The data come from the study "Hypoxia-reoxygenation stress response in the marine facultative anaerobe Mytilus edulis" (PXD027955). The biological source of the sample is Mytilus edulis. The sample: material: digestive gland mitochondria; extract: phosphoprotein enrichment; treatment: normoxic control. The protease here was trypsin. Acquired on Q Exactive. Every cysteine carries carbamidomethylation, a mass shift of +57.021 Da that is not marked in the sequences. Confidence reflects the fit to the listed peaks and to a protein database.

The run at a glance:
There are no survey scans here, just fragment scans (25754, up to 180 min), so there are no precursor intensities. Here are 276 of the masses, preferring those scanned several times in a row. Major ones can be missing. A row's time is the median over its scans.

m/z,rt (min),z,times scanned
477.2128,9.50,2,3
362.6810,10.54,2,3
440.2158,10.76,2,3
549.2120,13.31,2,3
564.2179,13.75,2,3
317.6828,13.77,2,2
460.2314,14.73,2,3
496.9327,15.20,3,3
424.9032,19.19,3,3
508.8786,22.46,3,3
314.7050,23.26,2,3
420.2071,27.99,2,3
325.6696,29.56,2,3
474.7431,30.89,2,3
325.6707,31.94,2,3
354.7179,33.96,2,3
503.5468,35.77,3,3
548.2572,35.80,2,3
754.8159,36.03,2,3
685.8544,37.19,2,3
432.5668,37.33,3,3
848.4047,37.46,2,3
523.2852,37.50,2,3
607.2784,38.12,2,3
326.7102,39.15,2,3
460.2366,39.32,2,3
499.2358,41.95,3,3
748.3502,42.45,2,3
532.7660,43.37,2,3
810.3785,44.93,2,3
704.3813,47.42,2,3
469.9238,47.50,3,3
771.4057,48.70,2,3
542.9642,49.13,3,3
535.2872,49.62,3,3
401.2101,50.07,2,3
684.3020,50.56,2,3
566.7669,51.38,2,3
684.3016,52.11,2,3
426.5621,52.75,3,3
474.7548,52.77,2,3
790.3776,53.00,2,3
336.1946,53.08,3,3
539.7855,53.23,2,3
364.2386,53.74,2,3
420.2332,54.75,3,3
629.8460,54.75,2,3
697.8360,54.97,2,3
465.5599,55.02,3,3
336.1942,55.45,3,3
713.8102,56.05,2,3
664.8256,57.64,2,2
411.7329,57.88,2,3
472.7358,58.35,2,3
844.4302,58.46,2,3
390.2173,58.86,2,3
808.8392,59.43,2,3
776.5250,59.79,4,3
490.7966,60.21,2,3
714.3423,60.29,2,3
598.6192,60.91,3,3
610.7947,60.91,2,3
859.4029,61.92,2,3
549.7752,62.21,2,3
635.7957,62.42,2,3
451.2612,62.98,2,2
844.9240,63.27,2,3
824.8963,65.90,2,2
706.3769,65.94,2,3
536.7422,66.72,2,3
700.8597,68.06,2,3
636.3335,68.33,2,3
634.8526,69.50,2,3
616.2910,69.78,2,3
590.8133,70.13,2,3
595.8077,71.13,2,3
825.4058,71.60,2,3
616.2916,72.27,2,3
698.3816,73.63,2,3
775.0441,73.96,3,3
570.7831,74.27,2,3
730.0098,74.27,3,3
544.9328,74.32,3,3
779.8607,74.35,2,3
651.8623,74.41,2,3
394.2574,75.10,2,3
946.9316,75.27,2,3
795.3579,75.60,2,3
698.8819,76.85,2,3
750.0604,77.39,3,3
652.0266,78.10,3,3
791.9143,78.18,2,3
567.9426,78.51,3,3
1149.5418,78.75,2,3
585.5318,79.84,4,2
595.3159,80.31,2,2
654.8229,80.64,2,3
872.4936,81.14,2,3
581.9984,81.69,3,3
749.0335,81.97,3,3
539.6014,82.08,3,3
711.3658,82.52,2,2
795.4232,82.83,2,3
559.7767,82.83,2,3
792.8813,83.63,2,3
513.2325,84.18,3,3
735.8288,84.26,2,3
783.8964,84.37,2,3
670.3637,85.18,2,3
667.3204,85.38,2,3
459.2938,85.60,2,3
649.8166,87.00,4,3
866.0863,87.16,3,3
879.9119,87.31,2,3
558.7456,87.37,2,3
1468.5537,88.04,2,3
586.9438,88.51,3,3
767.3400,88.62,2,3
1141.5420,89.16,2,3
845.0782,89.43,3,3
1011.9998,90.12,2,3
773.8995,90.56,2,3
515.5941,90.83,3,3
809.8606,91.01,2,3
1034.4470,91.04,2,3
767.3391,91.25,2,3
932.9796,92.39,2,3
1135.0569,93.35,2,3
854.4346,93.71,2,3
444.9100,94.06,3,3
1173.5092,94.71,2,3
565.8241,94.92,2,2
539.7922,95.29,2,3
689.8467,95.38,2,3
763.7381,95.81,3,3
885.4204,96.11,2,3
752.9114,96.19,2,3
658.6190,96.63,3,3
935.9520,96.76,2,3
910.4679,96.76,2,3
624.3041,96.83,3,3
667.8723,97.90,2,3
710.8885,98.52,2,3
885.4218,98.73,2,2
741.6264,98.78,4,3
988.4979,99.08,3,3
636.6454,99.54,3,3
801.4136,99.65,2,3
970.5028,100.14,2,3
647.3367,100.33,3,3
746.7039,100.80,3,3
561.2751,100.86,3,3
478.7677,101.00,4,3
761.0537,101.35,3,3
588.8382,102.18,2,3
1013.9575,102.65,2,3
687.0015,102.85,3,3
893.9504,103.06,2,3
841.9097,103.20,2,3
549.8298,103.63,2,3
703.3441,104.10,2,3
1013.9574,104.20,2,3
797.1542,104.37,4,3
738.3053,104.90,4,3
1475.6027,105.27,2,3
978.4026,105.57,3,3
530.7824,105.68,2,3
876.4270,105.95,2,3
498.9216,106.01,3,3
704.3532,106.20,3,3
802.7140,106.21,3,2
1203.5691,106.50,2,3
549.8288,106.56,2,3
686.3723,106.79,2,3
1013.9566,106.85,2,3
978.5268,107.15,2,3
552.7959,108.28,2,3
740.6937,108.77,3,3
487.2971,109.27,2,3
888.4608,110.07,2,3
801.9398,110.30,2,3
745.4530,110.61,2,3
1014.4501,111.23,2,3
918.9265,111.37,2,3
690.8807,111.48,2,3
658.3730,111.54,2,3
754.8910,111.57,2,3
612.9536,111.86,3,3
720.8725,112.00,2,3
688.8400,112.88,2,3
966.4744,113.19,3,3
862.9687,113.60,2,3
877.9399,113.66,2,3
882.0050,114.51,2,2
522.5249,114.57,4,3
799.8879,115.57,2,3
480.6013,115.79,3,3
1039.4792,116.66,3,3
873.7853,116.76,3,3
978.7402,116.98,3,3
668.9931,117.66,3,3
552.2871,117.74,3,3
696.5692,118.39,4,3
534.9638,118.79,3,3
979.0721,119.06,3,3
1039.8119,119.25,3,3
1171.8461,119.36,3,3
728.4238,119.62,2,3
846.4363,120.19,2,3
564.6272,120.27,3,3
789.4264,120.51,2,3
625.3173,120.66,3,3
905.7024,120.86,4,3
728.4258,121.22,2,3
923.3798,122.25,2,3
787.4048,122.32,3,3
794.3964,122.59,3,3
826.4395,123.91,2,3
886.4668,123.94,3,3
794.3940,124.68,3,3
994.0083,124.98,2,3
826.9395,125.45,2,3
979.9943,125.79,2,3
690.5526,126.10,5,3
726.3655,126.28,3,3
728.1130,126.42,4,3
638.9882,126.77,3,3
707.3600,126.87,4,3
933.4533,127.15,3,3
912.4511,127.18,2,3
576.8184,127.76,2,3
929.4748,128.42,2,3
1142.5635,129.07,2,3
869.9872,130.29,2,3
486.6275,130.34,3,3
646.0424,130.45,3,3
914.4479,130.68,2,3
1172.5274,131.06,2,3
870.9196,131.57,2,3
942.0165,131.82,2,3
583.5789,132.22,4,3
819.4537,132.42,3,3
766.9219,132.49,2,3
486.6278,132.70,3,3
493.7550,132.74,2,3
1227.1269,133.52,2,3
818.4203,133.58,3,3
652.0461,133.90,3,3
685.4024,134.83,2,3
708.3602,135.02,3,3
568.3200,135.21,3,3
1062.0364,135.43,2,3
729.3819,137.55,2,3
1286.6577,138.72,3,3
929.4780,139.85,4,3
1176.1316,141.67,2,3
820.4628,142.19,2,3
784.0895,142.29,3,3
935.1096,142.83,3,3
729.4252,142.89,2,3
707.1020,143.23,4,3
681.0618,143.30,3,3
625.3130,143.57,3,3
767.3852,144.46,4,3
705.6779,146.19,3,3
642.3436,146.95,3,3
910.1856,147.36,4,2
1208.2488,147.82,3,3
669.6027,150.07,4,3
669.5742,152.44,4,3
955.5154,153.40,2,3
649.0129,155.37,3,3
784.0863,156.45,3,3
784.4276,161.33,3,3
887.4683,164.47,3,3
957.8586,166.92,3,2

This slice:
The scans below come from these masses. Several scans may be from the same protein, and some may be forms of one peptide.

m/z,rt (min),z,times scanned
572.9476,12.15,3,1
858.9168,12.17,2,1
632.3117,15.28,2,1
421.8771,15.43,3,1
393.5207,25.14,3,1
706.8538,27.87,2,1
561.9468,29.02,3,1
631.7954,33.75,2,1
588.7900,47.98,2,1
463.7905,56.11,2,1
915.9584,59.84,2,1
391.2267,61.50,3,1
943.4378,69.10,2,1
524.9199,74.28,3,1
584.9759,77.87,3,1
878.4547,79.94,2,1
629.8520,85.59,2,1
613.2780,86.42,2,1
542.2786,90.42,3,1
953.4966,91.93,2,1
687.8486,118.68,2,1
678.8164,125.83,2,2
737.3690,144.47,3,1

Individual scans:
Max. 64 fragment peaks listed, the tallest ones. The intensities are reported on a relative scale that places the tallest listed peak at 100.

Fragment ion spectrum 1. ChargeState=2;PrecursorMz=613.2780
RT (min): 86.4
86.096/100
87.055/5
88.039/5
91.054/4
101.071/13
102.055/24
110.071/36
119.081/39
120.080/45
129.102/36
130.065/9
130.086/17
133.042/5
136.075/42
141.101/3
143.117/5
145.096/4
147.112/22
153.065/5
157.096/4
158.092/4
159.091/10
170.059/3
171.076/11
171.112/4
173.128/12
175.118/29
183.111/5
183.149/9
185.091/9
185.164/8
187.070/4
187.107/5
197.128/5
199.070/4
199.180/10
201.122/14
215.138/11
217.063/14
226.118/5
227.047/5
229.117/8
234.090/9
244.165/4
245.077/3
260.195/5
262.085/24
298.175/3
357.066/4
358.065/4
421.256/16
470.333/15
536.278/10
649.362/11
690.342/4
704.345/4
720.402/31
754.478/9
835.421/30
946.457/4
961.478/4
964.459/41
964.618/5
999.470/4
Call: TCEDALDFVR (confident, 99%)
Assignments: y1 +R = 175.118, y3 +FV = 421.256, y4 +D = 536.278, y5 +L = 649.362, y6 +A = 720.402, y7 +D = 835.421, y8 +E = 964.459, b2 +TC = 262.085, y1-NH3 = 158.092, y8-H2O = 946.457, a2 = 234.090, int DA = 187.070, int LD-CO = 201.122, int LD = 229.117, int ED = 245.077, imm L/I = 86.096, imm D = 88.039, imm E = 102.055, imm F = 120.080, imm C(cam) = 133.042

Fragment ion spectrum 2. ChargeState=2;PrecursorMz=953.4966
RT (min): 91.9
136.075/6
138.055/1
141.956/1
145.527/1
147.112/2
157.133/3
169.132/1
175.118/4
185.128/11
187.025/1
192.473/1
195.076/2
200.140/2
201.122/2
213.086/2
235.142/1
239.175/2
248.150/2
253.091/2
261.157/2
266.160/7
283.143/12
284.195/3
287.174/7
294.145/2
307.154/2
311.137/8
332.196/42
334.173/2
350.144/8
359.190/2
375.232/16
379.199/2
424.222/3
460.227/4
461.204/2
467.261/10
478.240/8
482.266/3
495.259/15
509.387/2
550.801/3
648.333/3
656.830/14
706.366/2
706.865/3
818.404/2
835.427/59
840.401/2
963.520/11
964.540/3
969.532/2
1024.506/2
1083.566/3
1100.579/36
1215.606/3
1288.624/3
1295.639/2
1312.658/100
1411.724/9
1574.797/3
Call: ALFYVPDHKPTFDLSR (confident, 99%)
Assignments: y1 +R = 175.118, y3 +LS = 375.232, y7 = 835.427, y8 +K = 963.520, y8^2+ = 482.266, y9 +H = 1100.579, y10 +D = 1215.606, y11 +P = 1312.658, y11^2+ = 656.830, y12 +V = 1411.724, y12^2+ = 706.366, y13 +Y = 1574.797, b2 +AL = 185.128, b3 +F = 332.196, b4 +Y = 495.259, y7-NH3 = 818.404, y11-NH3 = 1295.639, a2 = 157.133, a4 = 467.261, int LS = 201.122, int PD = 213.086, int DH = 253.091, int LF = 261.157, int HK = 266.160, int FY-CO = 283.143, int FY = 311.137, int PDH = 350.144, int LFY = 424.222, int PTFD = 461.204, int PDHK = 478.240, imm Y = 136.075, y12^2+ isotope = 706.865

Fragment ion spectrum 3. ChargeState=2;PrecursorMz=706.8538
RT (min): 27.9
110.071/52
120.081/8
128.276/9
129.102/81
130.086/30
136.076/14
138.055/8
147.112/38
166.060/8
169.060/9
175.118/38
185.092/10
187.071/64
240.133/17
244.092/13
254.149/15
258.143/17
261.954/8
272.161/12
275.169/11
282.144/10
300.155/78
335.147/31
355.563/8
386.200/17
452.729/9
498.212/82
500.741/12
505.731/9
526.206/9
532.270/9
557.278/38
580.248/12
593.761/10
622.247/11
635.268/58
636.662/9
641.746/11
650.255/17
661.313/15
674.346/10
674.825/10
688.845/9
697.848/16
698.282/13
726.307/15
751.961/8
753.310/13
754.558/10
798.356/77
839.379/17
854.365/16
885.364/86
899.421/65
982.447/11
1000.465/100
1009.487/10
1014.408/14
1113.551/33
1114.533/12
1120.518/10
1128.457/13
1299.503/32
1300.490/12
Call: EGIITTHEQEQK (confident, 99%)
Assignments: y1 +K = 147.112, y2 +Q = 275.169, y4 +QE = 532.270, y5 +E = 661.313, y7 +TH = 899.421, y8 +T = 1000.465, y8^2+ = 500.741, y9 +I = 1113.551, y9^2+ = 557.278, b2 +EG = 187.071, b3 +I = 300.155, b9 = 1009.487, y1-H2O = 129.102, y1-NH3 = 130.086, y2-NH3 = 258.143, y3-H2O = 386.200, y8-H2O = 982.447, b2-H2O = 169.060, b3-H2O = 282.144, b10-H2O = 1120.518, a3 = 272.161, precursor-H2O^2+ = 697.848, imm H = 110.071

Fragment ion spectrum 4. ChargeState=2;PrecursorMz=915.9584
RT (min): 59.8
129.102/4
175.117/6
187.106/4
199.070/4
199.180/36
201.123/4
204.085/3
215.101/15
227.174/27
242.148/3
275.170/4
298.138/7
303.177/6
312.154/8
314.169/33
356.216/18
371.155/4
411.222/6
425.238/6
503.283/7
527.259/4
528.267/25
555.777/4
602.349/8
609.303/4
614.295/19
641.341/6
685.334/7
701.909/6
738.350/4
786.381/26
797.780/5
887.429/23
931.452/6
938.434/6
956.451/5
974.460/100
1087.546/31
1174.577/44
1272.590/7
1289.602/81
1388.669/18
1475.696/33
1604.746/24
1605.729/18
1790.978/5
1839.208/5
Call: IIESVDSISTTASSHQR (confident, 99%)
Assignments: y1 +R = 175.117, y2 +Q = 303.177, y4 +SH = 527.259, y5 +S = 614.295, y6 +A = 685.334, y7 +T = 786.381, y8 +T = 887.429, y9 +S = 974.460, y10 +I = 1087.546, y11 +S = 1174.577, y12 +D = 1289.602, y13 +V = 1388.669, y14 +S = 1475.696, y14^2+ = 738.350, y15 +E = 1604.746, b2 +II = 227.174, b3 +E = 356.216, y9-H2O = 956.451, y12-NH3 = 1272.590, b4-H2O = 425.238, a2 = 199.180, int SV = 187.106, int SI = 201.123, int VD = 215.101

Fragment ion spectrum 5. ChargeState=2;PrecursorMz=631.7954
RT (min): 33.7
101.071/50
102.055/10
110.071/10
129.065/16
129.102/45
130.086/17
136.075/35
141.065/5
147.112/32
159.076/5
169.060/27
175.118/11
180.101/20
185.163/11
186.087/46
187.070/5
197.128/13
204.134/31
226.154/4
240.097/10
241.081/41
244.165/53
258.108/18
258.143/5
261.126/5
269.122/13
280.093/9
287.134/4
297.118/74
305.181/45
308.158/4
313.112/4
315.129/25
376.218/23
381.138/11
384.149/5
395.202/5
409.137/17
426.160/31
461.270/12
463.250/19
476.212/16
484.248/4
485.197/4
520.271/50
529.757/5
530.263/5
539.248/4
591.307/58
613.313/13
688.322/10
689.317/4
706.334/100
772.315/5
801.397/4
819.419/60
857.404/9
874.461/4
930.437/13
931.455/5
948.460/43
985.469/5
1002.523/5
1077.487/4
Call: EGQELDAGSATGK (confident, 99%)
Assignments: y1 +K = 147.112, y2 +G = 204.134, y3 +T = 305.181, y4 +A = 376.218, y5 +S = 463.250, y6 +G = 520.271, y7 +A = 591.307, y8 +D = 706.334, y9 +L = 819.419, y10 +E = 948.460, b2 +EG = 187.070, b3 +Q = 315.129, y1-H2O = 129.102, y1-NH3 = 130.086, y8-H2O = 688.322, y11-H2O^2+ = 529.757, b2-H2O = 169.060, b3-H2O = 297.118, b4-H2O = 426.160, b5-H2O = 539.248, a1 = 102.055, a2 = 159.076, a3 = 287.134, int AG = 129.065, int GQ = 186.087, int QE-H2O = 240.097, int QE = 258.108, imm Q = 101.071, y11-H2O^2+ isotope = 530.263

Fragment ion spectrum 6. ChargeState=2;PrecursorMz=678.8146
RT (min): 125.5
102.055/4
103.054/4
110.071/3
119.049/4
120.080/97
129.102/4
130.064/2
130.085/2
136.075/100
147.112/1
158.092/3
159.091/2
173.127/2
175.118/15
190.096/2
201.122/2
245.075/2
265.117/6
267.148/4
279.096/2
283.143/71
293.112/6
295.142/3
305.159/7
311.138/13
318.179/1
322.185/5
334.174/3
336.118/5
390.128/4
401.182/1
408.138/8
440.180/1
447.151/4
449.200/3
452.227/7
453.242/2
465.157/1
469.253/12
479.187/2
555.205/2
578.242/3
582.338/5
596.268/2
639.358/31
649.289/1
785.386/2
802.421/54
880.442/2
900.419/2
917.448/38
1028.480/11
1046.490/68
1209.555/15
Call: FYEDYGLFFR (confident, 99%)
Assignments: y1 +R = 175.118, y2 +F = 322.185, y3 +F = 469.253, y4 +L = 582.338, y5 +G = 639.358, y6 +Y = 802.421, y7 +D = 917.448, y8 +E = 1046.490, y9 +Y = 1209.555, b2 +FY = 311.138, b3 +E = 440.180, b4 +D = 555.205, y1-NH3 = 158.092, y2-NH3 = 305.159, y3-NH3 = 452.227, y7-NH3 = 900.419, y8-H2O = 1028.480, a2 = 283.143, int ED = 245.075, int YE-CO = 265.117, int FF-CO = 267.148, int DY = 279.096, int YE = 293.112, int FF = 295.142, int GLF = 318.179, int YGL = 334.174, int DYG = 336.118, int YED-H2O = 390.128, int YED = 408.138, int DYGL = 449.200, int EDYG = 465.157, imm E = 102.055, imm F = 120.080, imm Y = 136.075

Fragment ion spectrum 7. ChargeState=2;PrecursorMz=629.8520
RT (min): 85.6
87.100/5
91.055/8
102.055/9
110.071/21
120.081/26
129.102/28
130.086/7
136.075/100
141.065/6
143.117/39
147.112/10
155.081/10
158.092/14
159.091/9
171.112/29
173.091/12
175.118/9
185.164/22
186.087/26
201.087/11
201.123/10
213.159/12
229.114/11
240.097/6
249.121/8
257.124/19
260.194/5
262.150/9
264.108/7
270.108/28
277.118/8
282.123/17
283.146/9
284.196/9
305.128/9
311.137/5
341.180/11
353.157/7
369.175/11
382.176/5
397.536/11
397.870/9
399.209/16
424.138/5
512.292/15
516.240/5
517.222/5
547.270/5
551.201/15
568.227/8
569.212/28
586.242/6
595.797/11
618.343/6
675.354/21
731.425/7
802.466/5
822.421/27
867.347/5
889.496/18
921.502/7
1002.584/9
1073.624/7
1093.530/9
Call: NAALSALTEQLK (confident, 99%)
Assignments: y1 +K = 147.112, y2 +L = 260.194, y5 +TEQ = 618.343, y6 +L = 731.425, y7 +A = 802.466, y8 +S = 889.496, y9 +L = 1002.584, y10 +A = 1073.624, b2 +NA = 186.087, b3 +A = 257.124, y1-H2O = 129.102, y1-NH3 = 130.086, b3-NH3 = 240.097, a2 = 158.092, imm E = 102.055

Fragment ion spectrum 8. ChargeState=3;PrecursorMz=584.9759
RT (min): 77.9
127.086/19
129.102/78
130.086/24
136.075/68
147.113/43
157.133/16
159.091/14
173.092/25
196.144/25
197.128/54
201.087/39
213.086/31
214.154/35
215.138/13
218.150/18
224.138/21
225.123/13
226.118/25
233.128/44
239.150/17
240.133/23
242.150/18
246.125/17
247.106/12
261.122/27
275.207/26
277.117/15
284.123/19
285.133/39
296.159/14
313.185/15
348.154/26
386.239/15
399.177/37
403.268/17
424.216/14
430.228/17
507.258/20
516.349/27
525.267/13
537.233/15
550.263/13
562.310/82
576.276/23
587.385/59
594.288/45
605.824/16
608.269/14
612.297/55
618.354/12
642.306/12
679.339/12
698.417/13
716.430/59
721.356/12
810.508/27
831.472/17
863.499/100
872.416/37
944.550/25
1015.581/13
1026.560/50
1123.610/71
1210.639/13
Call: QLAETSPYFEALQKK (confident, 99%)
Assignments: y1 +K = 147.113, y2 +K = 275.207, y3 +Q = 403.268, y4 +L = 516.349, y5 +A = 587.385, y6 +E = 716.430, y7 +F = 863.499, y8 +Y = 1026.560, y9 +P = 1123.610, y9^2+ = 562.310, y10 +S = 1210.639, y10^2+ = 605.824, b2 +QL = 242.150, b3 +A = 313.185, y1-H2O = 129.102, y1-NH3 = 130.086, y3-NH3 = 386.239, y6-H2O = 698.417, b2-H2O = 224.138, b2-NH3 = 225.123, b3-NH3 = 296.159, b4-H2O = 424.216, b5-H2O = 525.267, b6-H2O = 612.297, b8-H2O = 872.416, a2 = 214.154, int AE-CO = 173.092, int AE = 201.087, int PY-CO = 233.128, int PY = 261.122, int FE = 277.117, int SPY = 348.154, int PYFE = 537.233, int PYFEA = 608.269, int PYFEAL = 721.356, imm Y = 136.075

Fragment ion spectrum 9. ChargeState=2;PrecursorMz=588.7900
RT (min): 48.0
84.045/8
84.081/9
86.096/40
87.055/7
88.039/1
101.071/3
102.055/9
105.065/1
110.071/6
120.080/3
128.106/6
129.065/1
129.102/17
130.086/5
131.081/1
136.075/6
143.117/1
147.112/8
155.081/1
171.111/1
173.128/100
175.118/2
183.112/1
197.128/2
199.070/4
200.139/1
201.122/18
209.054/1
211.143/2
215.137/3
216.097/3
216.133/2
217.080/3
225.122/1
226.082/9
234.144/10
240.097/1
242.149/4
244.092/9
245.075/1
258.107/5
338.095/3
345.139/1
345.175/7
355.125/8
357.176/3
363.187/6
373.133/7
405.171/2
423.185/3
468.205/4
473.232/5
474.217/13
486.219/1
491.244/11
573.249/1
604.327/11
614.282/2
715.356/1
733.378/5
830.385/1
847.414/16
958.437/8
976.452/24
Call: SIENEIQESK (confident, 99%)
Assignments: y1 +K = 147.112, y2 +S = 234.144, y3 +E = 363.187, y4 +Q = 491.244, y5 +I = 604.327, y7 +NE = 847.414, y8 +E = 976.452, b2 +SI = 201.122, b5 +ENE = 573.249, y1-H2O = 129.102, y1-NH3 = 130.086, y2-H2O = 216.133, y3-H2O = 345.175, y4-H2O = 473.232, y4-NH3 = 474.217, y6-H2O = 715.356, y7-NH3 = 830.385, y8-H2O = 958.437, b2-H2O = 183.112, a2 = 173.128, int ES-H2O = 199.070, int EN-CO = 216.097, int ES = 217.080, int EN-H2O = 226.082, int QE-H2O = 240.097, int IQ = 242.149, int EN = 244.092, int QE = 258.107, int QES = 345.139, int ENE-H2O = 355.125, int IEN = 357.176, int ENE = 373.133, int IENE = 486.219, imm E-H2O = 84.045, imm K-NH3 = 84.081, imm L/I = 86.096, imm N = 87.055, imm Q = 101.071, imm E = 102.055

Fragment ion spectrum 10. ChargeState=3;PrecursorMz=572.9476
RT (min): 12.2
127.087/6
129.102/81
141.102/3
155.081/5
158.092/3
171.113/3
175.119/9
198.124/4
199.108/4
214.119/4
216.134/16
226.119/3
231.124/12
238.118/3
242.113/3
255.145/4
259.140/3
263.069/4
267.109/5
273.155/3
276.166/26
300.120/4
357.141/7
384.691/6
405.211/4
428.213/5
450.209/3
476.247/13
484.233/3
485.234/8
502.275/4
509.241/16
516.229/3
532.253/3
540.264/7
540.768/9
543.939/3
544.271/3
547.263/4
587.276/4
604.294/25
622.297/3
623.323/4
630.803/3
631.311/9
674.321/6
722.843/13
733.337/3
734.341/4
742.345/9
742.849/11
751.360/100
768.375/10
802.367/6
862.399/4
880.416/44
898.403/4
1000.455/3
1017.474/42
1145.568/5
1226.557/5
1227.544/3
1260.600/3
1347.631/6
Call: SKGPSDKHEFQAETR (confident, 98%)
Assignments: y1 +R = 175.119, y2 +T = 276.166, y3 +E = 405.211, y4 +A = 476.247, y7 +EFQ = 880.416, y8 +H = 1017.474, y8^2+ = 509.241, y9 +K = 1145.568, y10 +D = 1260.600, y10^2+ = 630.803, y11 +S = 1347.631, y11^2+ = 674.321, y12^2+ +P = 722.843, y14^3+ +KG = 543.939, b2 +SK = 216.134, b3 +G = 273.155, y1-NH3 = 158.092, y2-NH3 = 259.140, y5-NH3 = 587.276, y6-NH3 = 734.341, y7-H2O = 862.399, y8-NH3 = 1000.455, y13-H2O^2+ = 742.345, b2-H2O = 198.124, b2-NH3 = 199.108, b3-H2O = 255.145, int GP-CO = 127.087, int GP = 155.081, int GPS = 242.113, int HE = 267.109, int PSD = 300.120, int GPSD = 357.141, int PSDK = 428.213, y14^3+ isotope = 544.271, y13-H2O^2+ isotope = 742.849

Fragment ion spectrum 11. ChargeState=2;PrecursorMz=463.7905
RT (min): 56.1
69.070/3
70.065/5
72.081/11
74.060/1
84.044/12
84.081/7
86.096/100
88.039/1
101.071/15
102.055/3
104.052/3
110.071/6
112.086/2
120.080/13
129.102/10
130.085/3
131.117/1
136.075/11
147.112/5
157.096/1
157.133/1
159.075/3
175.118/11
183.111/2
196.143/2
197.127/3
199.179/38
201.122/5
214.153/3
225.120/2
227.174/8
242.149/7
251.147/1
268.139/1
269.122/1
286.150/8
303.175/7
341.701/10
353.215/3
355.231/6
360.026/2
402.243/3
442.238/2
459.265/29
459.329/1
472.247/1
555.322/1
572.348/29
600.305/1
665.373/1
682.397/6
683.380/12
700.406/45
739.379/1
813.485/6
Call: IIQLGVQR (confident, 99%)
Assignments: y1 +R = 175.118, y2 +Q = 303.175, y3 +V = 402.243, y4 +G = 459.265, y5 +L = 572.348, y6 +Q = 700.406, y7 +I = 813.485, b2 +II = 227.174, b3 +Q = 355.231, y2-NH3 = 286.150, y4-NH3 = 442.238, y5-NH3 = 555.322, y6-NH3 = 683.380, a2 = 199.179, int GV-CO = 129.102, int GV = 157.096, int IQ-CO = 214.153, int IQ = 242.149, imm V = 72.081, imm Q-NH3 = 84.044, imm L/I = 86.096, imm Q = 101.071, imm R-NH3 = 112.086

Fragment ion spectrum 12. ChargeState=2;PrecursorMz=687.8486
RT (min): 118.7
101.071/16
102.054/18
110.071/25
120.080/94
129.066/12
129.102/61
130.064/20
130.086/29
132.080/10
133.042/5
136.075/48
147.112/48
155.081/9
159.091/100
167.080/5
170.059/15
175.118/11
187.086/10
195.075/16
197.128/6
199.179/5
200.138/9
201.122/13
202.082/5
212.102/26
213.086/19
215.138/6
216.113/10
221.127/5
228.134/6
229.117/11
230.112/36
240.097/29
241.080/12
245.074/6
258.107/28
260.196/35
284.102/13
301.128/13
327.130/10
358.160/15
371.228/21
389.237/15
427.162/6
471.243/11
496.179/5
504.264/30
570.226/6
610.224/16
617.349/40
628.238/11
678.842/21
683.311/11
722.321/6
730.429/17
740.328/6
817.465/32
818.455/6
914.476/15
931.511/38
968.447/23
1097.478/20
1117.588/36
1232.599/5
Call: QEWNSLLDELK (confident, 99%)
Assignments: y1 +K = 147.112, y2 +L = 260.196, y3 +E = 389.237, y4 +D = 504.264, y5 +L = 617.349, y6 +L = 730.429, y7 +S = 817.465, y8 +N = 931.511, y9 +W = 1117.588, b2 +QE = 258.107, y1-H2O = 129.102, y1-NH3 = 130.086, y3-H2O = 371.228, y8-NH3 = 914.476, b2-H2O = 240.097, b2-NH3 = 241.080, b3-NH3 = 427.162, b5-NH3 = 628.238, b6-H2O = 740.328, b8-H2O = 968.447, b9-H2O = 1097.478, a1 = 101.071, a2 = 230.112, precursor-H2O^2+ = 678.842, int SL = 201.122, int NS = 202.082, int LD = 229.117, int DE = 245.074, int WN = 301.128, int LDE = 358.160, int LLDE = 471.243, imm E = 102.054, imm W = 159.091

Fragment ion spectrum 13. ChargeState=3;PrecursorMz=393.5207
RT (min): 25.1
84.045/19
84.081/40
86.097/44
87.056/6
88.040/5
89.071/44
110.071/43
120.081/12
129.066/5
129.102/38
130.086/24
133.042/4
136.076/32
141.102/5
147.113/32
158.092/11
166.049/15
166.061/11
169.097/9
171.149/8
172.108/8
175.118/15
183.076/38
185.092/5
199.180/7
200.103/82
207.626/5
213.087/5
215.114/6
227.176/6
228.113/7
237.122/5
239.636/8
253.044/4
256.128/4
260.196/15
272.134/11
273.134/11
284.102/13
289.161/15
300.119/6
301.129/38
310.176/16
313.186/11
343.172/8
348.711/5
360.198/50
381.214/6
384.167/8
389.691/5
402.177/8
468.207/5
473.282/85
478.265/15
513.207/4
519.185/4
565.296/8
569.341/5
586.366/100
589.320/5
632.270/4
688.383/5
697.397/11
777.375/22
Call: TYHPDSPAYK (confident, 99%)
Assignments: y1 +K = 147.113, y2 +Y = 310.176, y3 +A = 381.214, y4 +P = 478.265, y4^2+ = 239.636, y5 +S = 565.296, y7 +PD = 777.375, b3 +TYH = 402.177, y1-H2O = 129.102, y1-NH3 = 130.086, b3-H2O = 384.167, a2 = 237.122, int SPA = 256.128, int PDS = 300.119, int PDSPA = 468.207, int YHPD = 513.207, imm K-NH3 = 84.081, imm D = 88.040, imm H = 110.071, imm Y = 136.076

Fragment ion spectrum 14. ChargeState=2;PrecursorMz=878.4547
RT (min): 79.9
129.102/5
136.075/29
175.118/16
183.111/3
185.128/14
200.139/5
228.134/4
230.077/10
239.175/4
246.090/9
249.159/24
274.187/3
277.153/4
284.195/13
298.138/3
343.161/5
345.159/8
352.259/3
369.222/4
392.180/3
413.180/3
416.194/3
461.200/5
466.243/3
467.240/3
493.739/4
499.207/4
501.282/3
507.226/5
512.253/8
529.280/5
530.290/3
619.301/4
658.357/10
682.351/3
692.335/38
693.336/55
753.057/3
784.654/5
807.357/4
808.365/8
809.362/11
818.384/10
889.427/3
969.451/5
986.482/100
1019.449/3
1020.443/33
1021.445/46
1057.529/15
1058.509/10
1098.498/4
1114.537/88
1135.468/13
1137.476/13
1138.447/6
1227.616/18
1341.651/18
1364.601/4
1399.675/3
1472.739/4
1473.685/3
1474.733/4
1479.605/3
Call: LAVMNIGAPACGANAAVR (confident, 99%)
Assignments: y1 +R = 175.118, y2 +V = 274.187, y7 = 658.357, y8 +C = 818.384, y9 +A = 889.427, y10 +P = 986.482, y10^2+ = 493.739, y11 +A = 1057.529, y12 +G = 1114.537, y13 +I = 1227.616, y14 +N = 1341.651, b2 +LA = 185.128, b3 +V = 284.195, b5 +MN = 529.280, y10-NH3 = 969.451, b5-NH3 = 512.253, b7-NH3 = 682.351, a5 = 501.282, int NI-CO = 200.139, int NI = 228.134, int MN = 246.090, int VMN = 345.159, int AVMN = 416.194
Likely co-fragmented peptide: YIDNIDPDDPEYQR, charge 2, m/z 876.89; its peaks: b2 = 277.153, b3 = 392.180, b5 = 619.301, y5 = 692.335, y6 = 807.357

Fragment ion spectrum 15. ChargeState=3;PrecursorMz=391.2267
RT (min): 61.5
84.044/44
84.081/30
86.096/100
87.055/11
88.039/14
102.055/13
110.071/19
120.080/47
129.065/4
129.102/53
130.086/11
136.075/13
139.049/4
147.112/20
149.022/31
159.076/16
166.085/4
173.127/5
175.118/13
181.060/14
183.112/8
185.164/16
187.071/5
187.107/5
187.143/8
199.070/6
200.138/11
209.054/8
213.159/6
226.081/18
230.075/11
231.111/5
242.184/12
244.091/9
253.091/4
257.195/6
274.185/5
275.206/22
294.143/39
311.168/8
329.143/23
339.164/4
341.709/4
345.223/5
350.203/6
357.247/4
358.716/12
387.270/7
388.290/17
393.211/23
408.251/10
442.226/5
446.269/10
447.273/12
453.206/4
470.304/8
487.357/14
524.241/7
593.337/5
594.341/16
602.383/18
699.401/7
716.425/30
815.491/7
Call: ENIVNDVIKK (confident, 99%)
Assignments: y1 +K = 147.112, y2 +K = 275.206, y3 +I = 388.290, y4 +V = 487.357, y5 +D = 602.383, y6 +N = 716.425, y6^2+ = 358.716, y7 +V = 815.491, y7^2+ = 408.251, b2 +EN = 244.091, y1-H2O = 129.102, y1-NH3 = 130.086, y2-H2O = 257.195, y6-NH3 = 699.401, y6-NH3^2+ = 350.203, b2-H2O = 226.081, b3-H2O = 339.164, a1 = 102.055, int VND = 329.143, int IVND = 442.226, imm E-H2O = 84.044, imm K-NH3 = 84.081, imm L/I = 86.096, imm N = 87.055, imm D = 88.039

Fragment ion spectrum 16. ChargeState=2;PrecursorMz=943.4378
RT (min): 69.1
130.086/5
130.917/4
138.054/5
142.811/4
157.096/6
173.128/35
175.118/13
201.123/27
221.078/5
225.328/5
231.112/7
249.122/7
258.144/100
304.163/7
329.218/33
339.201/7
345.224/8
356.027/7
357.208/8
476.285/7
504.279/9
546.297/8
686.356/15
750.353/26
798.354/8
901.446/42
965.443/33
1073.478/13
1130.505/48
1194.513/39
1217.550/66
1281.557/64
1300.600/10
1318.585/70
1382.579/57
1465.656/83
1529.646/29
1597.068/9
Call: SLGVFTSGGDSQGM(+15.99)NSAVR (confident, 99%)
Assignments: y1 +R = 175.118, y3 +AV = 345.224, y5 +NS = 546.297, y7 +GM(+15.99) = 750.353, y9 +SQ = 965.443, y12 +GGD = 1194.513, y14 +TS = 1382.579, y15 +F = 1529.646, b2 +SL = 201.123, b3 +G = 258.144, b4 +V = 357.208, b5 +F = 504.279, y7-CH4SO = 686.356, y9-CH4SO = 901.446, y13-CH4SO = 1217.550, y14-CH4SO = 1318.585, y15-CH4SO = 1465.656, b4-H2O = 339.201, a2 = 173.128, a4 = 329.218, a5 = 476.285, int GV = 157.096, int FT-H2O = 231.112, int FT = 249.122, int GVF = 304.163

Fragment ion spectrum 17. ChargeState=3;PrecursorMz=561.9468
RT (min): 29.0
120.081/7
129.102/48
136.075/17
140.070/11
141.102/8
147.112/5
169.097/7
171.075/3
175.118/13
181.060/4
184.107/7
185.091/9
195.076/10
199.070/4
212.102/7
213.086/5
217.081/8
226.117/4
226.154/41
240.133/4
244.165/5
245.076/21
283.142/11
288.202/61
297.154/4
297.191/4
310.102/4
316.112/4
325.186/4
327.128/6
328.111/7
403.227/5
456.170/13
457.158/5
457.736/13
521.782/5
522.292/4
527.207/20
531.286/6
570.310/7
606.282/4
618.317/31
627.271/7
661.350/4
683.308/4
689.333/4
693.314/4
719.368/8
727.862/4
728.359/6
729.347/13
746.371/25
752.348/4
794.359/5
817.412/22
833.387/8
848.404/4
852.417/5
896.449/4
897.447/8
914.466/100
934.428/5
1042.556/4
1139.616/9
Call: QTDEAPKPAQSQDLR (confident, 99%)
Assignments: y1 +R = 175.118, y2 +L = 288.202, y3 +D = 403.227, y4 +Q = 531.286, y5 +S = 618.317, y6 +Q = 746.371, y7 +A = 817.412, y8 +P = 914.466, y8^2+ = 457.736, y9 +K = 1042.556, y9^2+ = 521.782, y10 +P = 1139.616, y10^2+ = 570.310, y13^2+ +DEA = 727.862, y6-H2O = 728.359, y6-NH3 = 729.347, y8-H2O = 896.449, b2-H2O = 212.102, b2-NH3 = 213.086, b3-H2O = 327.128, b3-NH3 = 328.111, b4-H2O = 456.170, b4-NH3 = 457.158, b5-H2O = 527.207, b7-H2O = 752.348, int AP-CO = 141.102, int AP = 169.097, int TD-H2O = 199.070, int TD = 217.081, int PK = 226.154, int DE = 245.076, int PAQ = 297.154, int APK = 297.191, int DEA = 316.112, int PAQSQD = 627.271

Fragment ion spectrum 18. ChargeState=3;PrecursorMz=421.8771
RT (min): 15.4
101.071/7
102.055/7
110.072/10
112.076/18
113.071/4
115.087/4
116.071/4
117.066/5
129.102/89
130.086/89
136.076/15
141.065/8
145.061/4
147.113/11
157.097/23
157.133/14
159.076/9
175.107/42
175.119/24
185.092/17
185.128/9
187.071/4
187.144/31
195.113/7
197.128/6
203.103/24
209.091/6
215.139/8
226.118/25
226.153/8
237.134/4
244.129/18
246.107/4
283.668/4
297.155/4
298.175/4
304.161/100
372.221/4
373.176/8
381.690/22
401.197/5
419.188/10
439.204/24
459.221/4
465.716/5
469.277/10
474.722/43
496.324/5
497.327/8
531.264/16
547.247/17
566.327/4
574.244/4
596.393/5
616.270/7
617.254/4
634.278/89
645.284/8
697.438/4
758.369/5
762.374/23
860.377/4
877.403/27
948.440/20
Call: TTLADKSQDER (confident, 99%)
Assignments: y1 +R = 175.119, y2 +E = 304.161, y3 +D = 419.188, y4 +Q = 547.247, y5 +S = 634.278, y6 +K = 762.374, y6^2+ = 381.690, y7 +D = 877.403, y7^2+ = 439.204, y8 +A = 948.440, y8^2+ = 474.722, y9^2+ +L = 531.264, b2 +TT = 203.103, y5-H2O = 616.270, y5-NH3 = 617.254, y6-NH3^2+ = 373.176, y7-NH3 = 860.377, y8-H2O^2+ = 465.716, b2-H2O = 185.092, b3-H2O = 298.175, a2 = 175.107, int LA-CO = 157.133, int AD-CO = 159.076, int LA = 185.128, int AD = 187.071, int TL-CO = 187.144, int TL-H2O = 197.128, int TL = 215.139, int DK = 244.129, int DKSQ = 459.221, imm Q = 101.071, imm E = 102.055

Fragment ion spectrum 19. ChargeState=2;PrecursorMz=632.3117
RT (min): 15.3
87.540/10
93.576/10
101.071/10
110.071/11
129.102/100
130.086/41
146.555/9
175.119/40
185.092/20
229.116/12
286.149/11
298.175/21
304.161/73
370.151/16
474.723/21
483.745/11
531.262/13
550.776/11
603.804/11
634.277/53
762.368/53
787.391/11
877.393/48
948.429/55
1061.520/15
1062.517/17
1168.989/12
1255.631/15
Same neutral mass as scan 18, in a different charge state and at about the same time. The peaks in common include scan 18's y1, y2, y5, y6, y7, y8, y8^2+ and y9^2+.
Call: TTLADKSQDER (confident, 99%)
Assignments: y1 +R = 175.119, y2 +E = 304.161, y5 +SQD = 634.277, y6 +K = 762.368, y7 +D = 877.393, y8 +A = 948.429, y8^2+ = 474.723, y9 +L = 1061.520, y9^2+ = 531.262, y2-H2O = 286.149, b2-H2O = 185.092, b3-H2O = 298.175, imm Q = 101.071, y9 isotope = 1062.517

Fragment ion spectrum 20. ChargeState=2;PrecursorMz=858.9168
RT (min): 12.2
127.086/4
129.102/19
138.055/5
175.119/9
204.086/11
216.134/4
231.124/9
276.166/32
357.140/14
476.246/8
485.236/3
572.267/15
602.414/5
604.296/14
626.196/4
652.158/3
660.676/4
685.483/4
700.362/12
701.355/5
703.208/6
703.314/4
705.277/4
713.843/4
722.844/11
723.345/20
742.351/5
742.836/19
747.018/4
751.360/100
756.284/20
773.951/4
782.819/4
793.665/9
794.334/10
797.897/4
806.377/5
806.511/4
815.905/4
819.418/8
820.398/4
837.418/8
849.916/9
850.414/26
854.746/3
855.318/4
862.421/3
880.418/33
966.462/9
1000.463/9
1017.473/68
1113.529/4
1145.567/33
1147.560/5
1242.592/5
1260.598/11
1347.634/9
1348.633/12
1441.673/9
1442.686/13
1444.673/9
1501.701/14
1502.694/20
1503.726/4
Same neutral mass as scan 10, at another charge and at about the same time. Recurring here: that scan's y2, y4, y7, y8, y9, y10, y11 and y12^2+.
Call: SKGPSDKHEFQAETR (confident, 99%)
Assignments: y1 +R = 175.119, y2 +T = 276.166, y4 +AE = 476.246, y7 +EFQ = 880.418, y8 +H = 1017.473, y9 +K = 1145.567, y10 +D = 1260.598, y11 +S = 1347.634, y12 +P = 1444.673, y12^2+ = 722.844, y13 +G = 1501.701, b2 +SK = 216.134, b6 = 572.267, b7 +K = 700.362, b8 +H = 837.418, b9 +E = 966.462, b10 +F = 1113.529, b13 +QAE = 1441.673, y10-H2O = 1242.592, y12-H2O^2+ = 713.843, y13-H2O^2+ = 742.351, y13-NH3^2+ = 742.836, b8-H2O = 819.418, b8-NH3 = 820.398, precursor-H2O^2+ = 849.916, int GPSD = 357.140, y11 isotope = 1348.633, b13 isotope = 1442.686, y13 isotope = 1502.694

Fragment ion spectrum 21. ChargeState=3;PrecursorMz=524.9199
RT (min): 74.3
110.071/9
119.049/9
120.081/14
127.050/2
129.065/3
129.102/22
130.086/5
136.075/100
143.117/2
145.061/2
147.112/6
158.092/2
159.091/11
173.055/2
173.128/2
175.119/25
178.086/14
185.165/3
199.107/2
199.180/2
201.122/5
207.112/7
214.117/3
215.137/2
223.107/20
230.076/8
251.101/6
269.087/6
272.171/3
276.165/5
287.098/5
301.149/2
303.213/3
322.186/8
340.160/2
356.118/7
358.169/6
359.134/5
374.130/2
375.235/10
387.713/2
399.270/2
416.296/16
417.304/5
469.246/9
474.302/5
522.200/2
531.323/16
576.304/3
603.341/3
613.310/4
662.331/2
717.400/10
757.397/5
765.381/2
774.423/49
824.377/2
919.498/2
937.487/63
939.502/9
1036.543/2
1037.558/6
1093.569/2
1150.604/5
Call: YSGDGGVYGWDIKR (confident, 99%)
Assignments: y1 +R = 175.119, y2 +K = 303.213, y3 +I = 416.296, y4 +D = 531.323, y5 +W = 717.400, y6 +G = 774.423, y6^2+ = 387.713, y7 +Y = 937.487, y7^2+ = 469.246, y8 +V = 1036.543, y9 +G = 1093.569, y10 +G = 1150.604, b2 +YS = 251.101, y1-NH3 = 158.092, y3-NH3 = 399.270, y6-NH3 = 757.397, a2 = 223.107, int SG-H2O = 127.050, int SG = 145.061, int GD = 173.055, int GGV = 214.117, int GDG = 230.076, int GDGG = 287.098, int GWD = 359.134, int YGWD = 522.200, imm Y = 136.075, imm W = 159.091

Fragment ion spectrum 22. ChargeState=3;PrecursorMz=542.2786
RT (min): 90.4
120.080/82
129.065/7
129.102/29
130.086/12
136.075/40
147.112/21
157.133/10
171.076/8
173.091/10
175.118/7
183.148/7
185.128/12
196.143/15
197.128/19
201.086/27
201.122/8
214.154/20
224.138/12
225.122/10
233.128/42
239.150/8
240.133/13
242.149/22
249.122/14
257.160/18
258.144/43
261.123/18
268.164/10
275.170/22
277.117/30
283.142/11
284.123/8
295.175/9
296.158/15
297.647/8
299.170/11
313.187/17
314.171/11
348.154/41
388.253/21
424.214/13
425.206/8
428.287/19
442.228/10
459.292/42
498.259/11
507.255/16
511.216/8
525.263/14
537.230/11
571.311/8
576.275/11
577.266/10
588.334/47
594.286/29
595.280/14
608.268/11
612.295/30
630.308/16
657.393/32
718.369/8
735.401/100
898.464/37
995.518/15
Against scan 8, this peptide measures about 128.09 Da lighter. Shared peaks include that scan's b2, b3 and y1. Moved by the same mass: that scan's y3 to 275.170 (y2 here), y4 to 388.253 (y3 here), y5 to 459.292 (y4 here), y6 to 588.334 (y5 here), y7 to 735.401 (y6 here).
Call: QLAETSPYFEALQK (confident, 99%)
Assignments: y1 +K = 147.112, y2 +Q = 275.170, y3 +L = 388.253, y4 +A = 459.292, y5 +E = 588.334, y6 +F = 735.401, y7 +Y = 898.464, y8 +P = 995.518, y8^2+ = 498.259, b2 +QL = 242.149, b3 +A = 313.187, b4 +E = 442.228, b6 +TS = 630.308, y1-H2O = 129.102, y1-NH3 = 130.086, y2-H2O = 257.160, y2-NH3 = 258.144, y5-NH3 = 571.311, y6-NH3 = 718.369, b2-H2O = 224.138, b2-NH3 = 225.122, b3-H2O = 295.175, b3-NH3 = 296.158, b4-H2O = 424.214, b4-NH3 = 425.206, b5-H2O = 525.263, b6-H2O = 612.295, a2 = 214.154, int LA-CO = 157.133, int AE-CO = 173.091, int LA = 185.128, int AE = 201.086, int PY-CO = 233.128, int FE-CO = 249.122, int PY = 261.123, int FE = 277.117, int LAE = 314.171, int SPY = 348.154, int YFEA = 511.216, int PYFE = 537.230, int PYFEA = 608.268, imm F = 120.080, imm Y = 136.075

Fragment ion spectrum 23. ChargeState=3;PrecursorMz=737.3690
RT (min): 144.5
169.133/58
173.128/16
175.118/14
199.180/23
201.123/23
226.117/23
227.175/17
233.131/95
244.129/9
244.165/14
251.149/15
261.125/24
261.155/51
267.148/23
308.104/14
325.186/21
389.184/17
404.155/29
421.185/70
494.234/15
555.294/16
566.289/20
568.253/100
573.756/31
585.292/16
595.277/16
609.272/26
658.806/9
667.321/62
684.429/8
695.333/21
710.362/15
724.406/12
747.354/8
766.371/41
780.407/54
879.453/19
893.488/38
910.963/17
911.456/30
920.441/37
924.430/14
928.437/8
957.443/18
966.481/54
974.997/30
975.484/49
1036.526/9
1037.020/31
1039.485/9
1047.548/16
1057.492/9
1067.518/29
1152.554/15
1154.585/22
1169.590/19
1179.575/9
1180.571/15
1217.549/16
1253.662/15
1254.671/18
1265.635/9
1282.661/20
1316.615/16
Call: M(+15.99)LQEDELRDAVLLVFCNK via the M+1 peak (confident, 99%)
Assignments: y2 +NK = 261.155, y3 +C = 421.185, y4 +F = 568.253, y5 +V = 667.321, y6 +L = 780.407, y7 +L = 893.488, y12^2+ = 724.406, y15^2+ +EDE = 910.963, b2 +M(+15.99)L = 261.125, b3 +Q = 389.184, b9^2+ = 573.756, b10 +A = 1217.549, b10^2+ = 609.272, b11 +V = 1316.615, b11^2+ = 658.806, y2-NH3 = 244.129, y3-NH3 = 404.155, b3-CH4SO = 325.186, a2 = 233.131, int LL-CO = 199.180, int LL = 227.175, int FC = 308.104

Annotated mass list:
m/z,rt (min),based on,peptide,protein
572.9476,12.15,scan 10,SKGPSDKHEFQAETR,TRAP1 (A0A8S3QNR0)
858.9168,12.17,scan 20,SKGPSDKHEFQAETR,TRAP1 (A0A8S3QNR0)
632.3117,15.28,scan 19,TTLADKSQDER,TRAP1 (A0A8S3QNR0)
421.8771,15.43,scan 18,TTLADKSQDER,TRAP1 (A0A8S3QNR0)
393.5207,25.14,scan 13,TYHPDSPAYK,TRAP1 (A0A8S3QNR0)
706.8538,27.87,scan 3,EGIITTHEQEQK,TRAP1 (A0A8S3QNR0)
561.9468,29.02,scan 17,QTDEAPKPAQSQDLR,DYNC1I (A0A8S3T6Y6)
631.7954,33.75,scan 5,EGQELDAGSATGK,ATP-dependent 6-phosphofructokinase (A0A8S3T2K9)
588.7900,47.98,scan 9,SIENEIQESK,TRAP1 (A0A8S3QNR0)
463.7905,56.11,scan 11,IIQLGVQR,ATP-dependent 6-phosphofructokinase (A0A8S3T2K9)
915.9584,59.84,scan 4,IIESVDSISTTASSHQR,ATP-dependent 6-phosphofructokinase (A0A8S3T2K9)
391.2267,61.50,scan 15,ENIVNDVIKK,TRAP1 (A0A8S3QNR0)
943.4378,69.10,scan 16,SLGVFTSGGDSQGM(+15.99)NSAVR,a variant or close relative of ATP-dependent 6-phosphofructokinase (A0A8S3T2K9)
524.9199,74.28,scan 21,YSGDGGVYGWDIKR,Dolichol-phosphate mannosyltransferase subunit 1 (A0A8S3T029)
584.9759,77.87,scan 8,QLAETSPYFEALQKK,TRAP1 (A0A8S3QNR0)
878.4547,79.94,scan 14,LAVMNIGAPACGANAAVR,ATP-dependent 6-phosphofructokinase (A0A8S3T2K9)
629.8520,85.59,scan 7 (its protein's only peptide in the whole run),NAALSALTEQLK,DNAH (A0A8S3PNA2) (rests on one peptide)
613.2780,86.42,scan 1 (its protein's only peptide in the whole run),TCEDALDFVR,Uncharacterized protein (A0A8S3VJU2) (rests on one peptide)
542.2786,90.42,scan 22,QLAETSPYFEALQK,TRAP1 (A0A8S3QNR0)
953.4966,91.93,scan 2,ALFYVPDHKPTFDLSR,TRAP1 (A0A8S3QNR0)
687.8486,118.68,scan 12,QEWNSLLDELK,ATP-dependent 6-phosphofructokinase (A0A8S3T2K9)
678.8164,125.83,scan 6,FYEDYGLFFR,TRAP1 (A0A8S3QNR0)
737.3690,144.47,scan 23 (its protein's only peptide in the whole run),M(+15.99)LQEDELRDAVLLVFCNK via the M+1 peak,ADP-ribosylation factor (A0A8S3TKM9) (rests on one peptide)

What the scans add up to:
- Scans 2, 3, 6, 8, 9, 10, 13, 15, 18, 19, 20 and 22: 10 peptides of TRAP1 (MEDL_12079, A0A8S3QNR0). These scans cover residues 98-112, 242-251, 288-297, 362-377, 460-481, 526-540, 569-578 and 642-652 of its 733 residues.
- Scans 4, 5, 11, 12, 14 and 16: 6 peptides of ATP-dependent 6-phosphofructokinase (MEDL_38709, A0A8S3T2K9) or of its close relatives.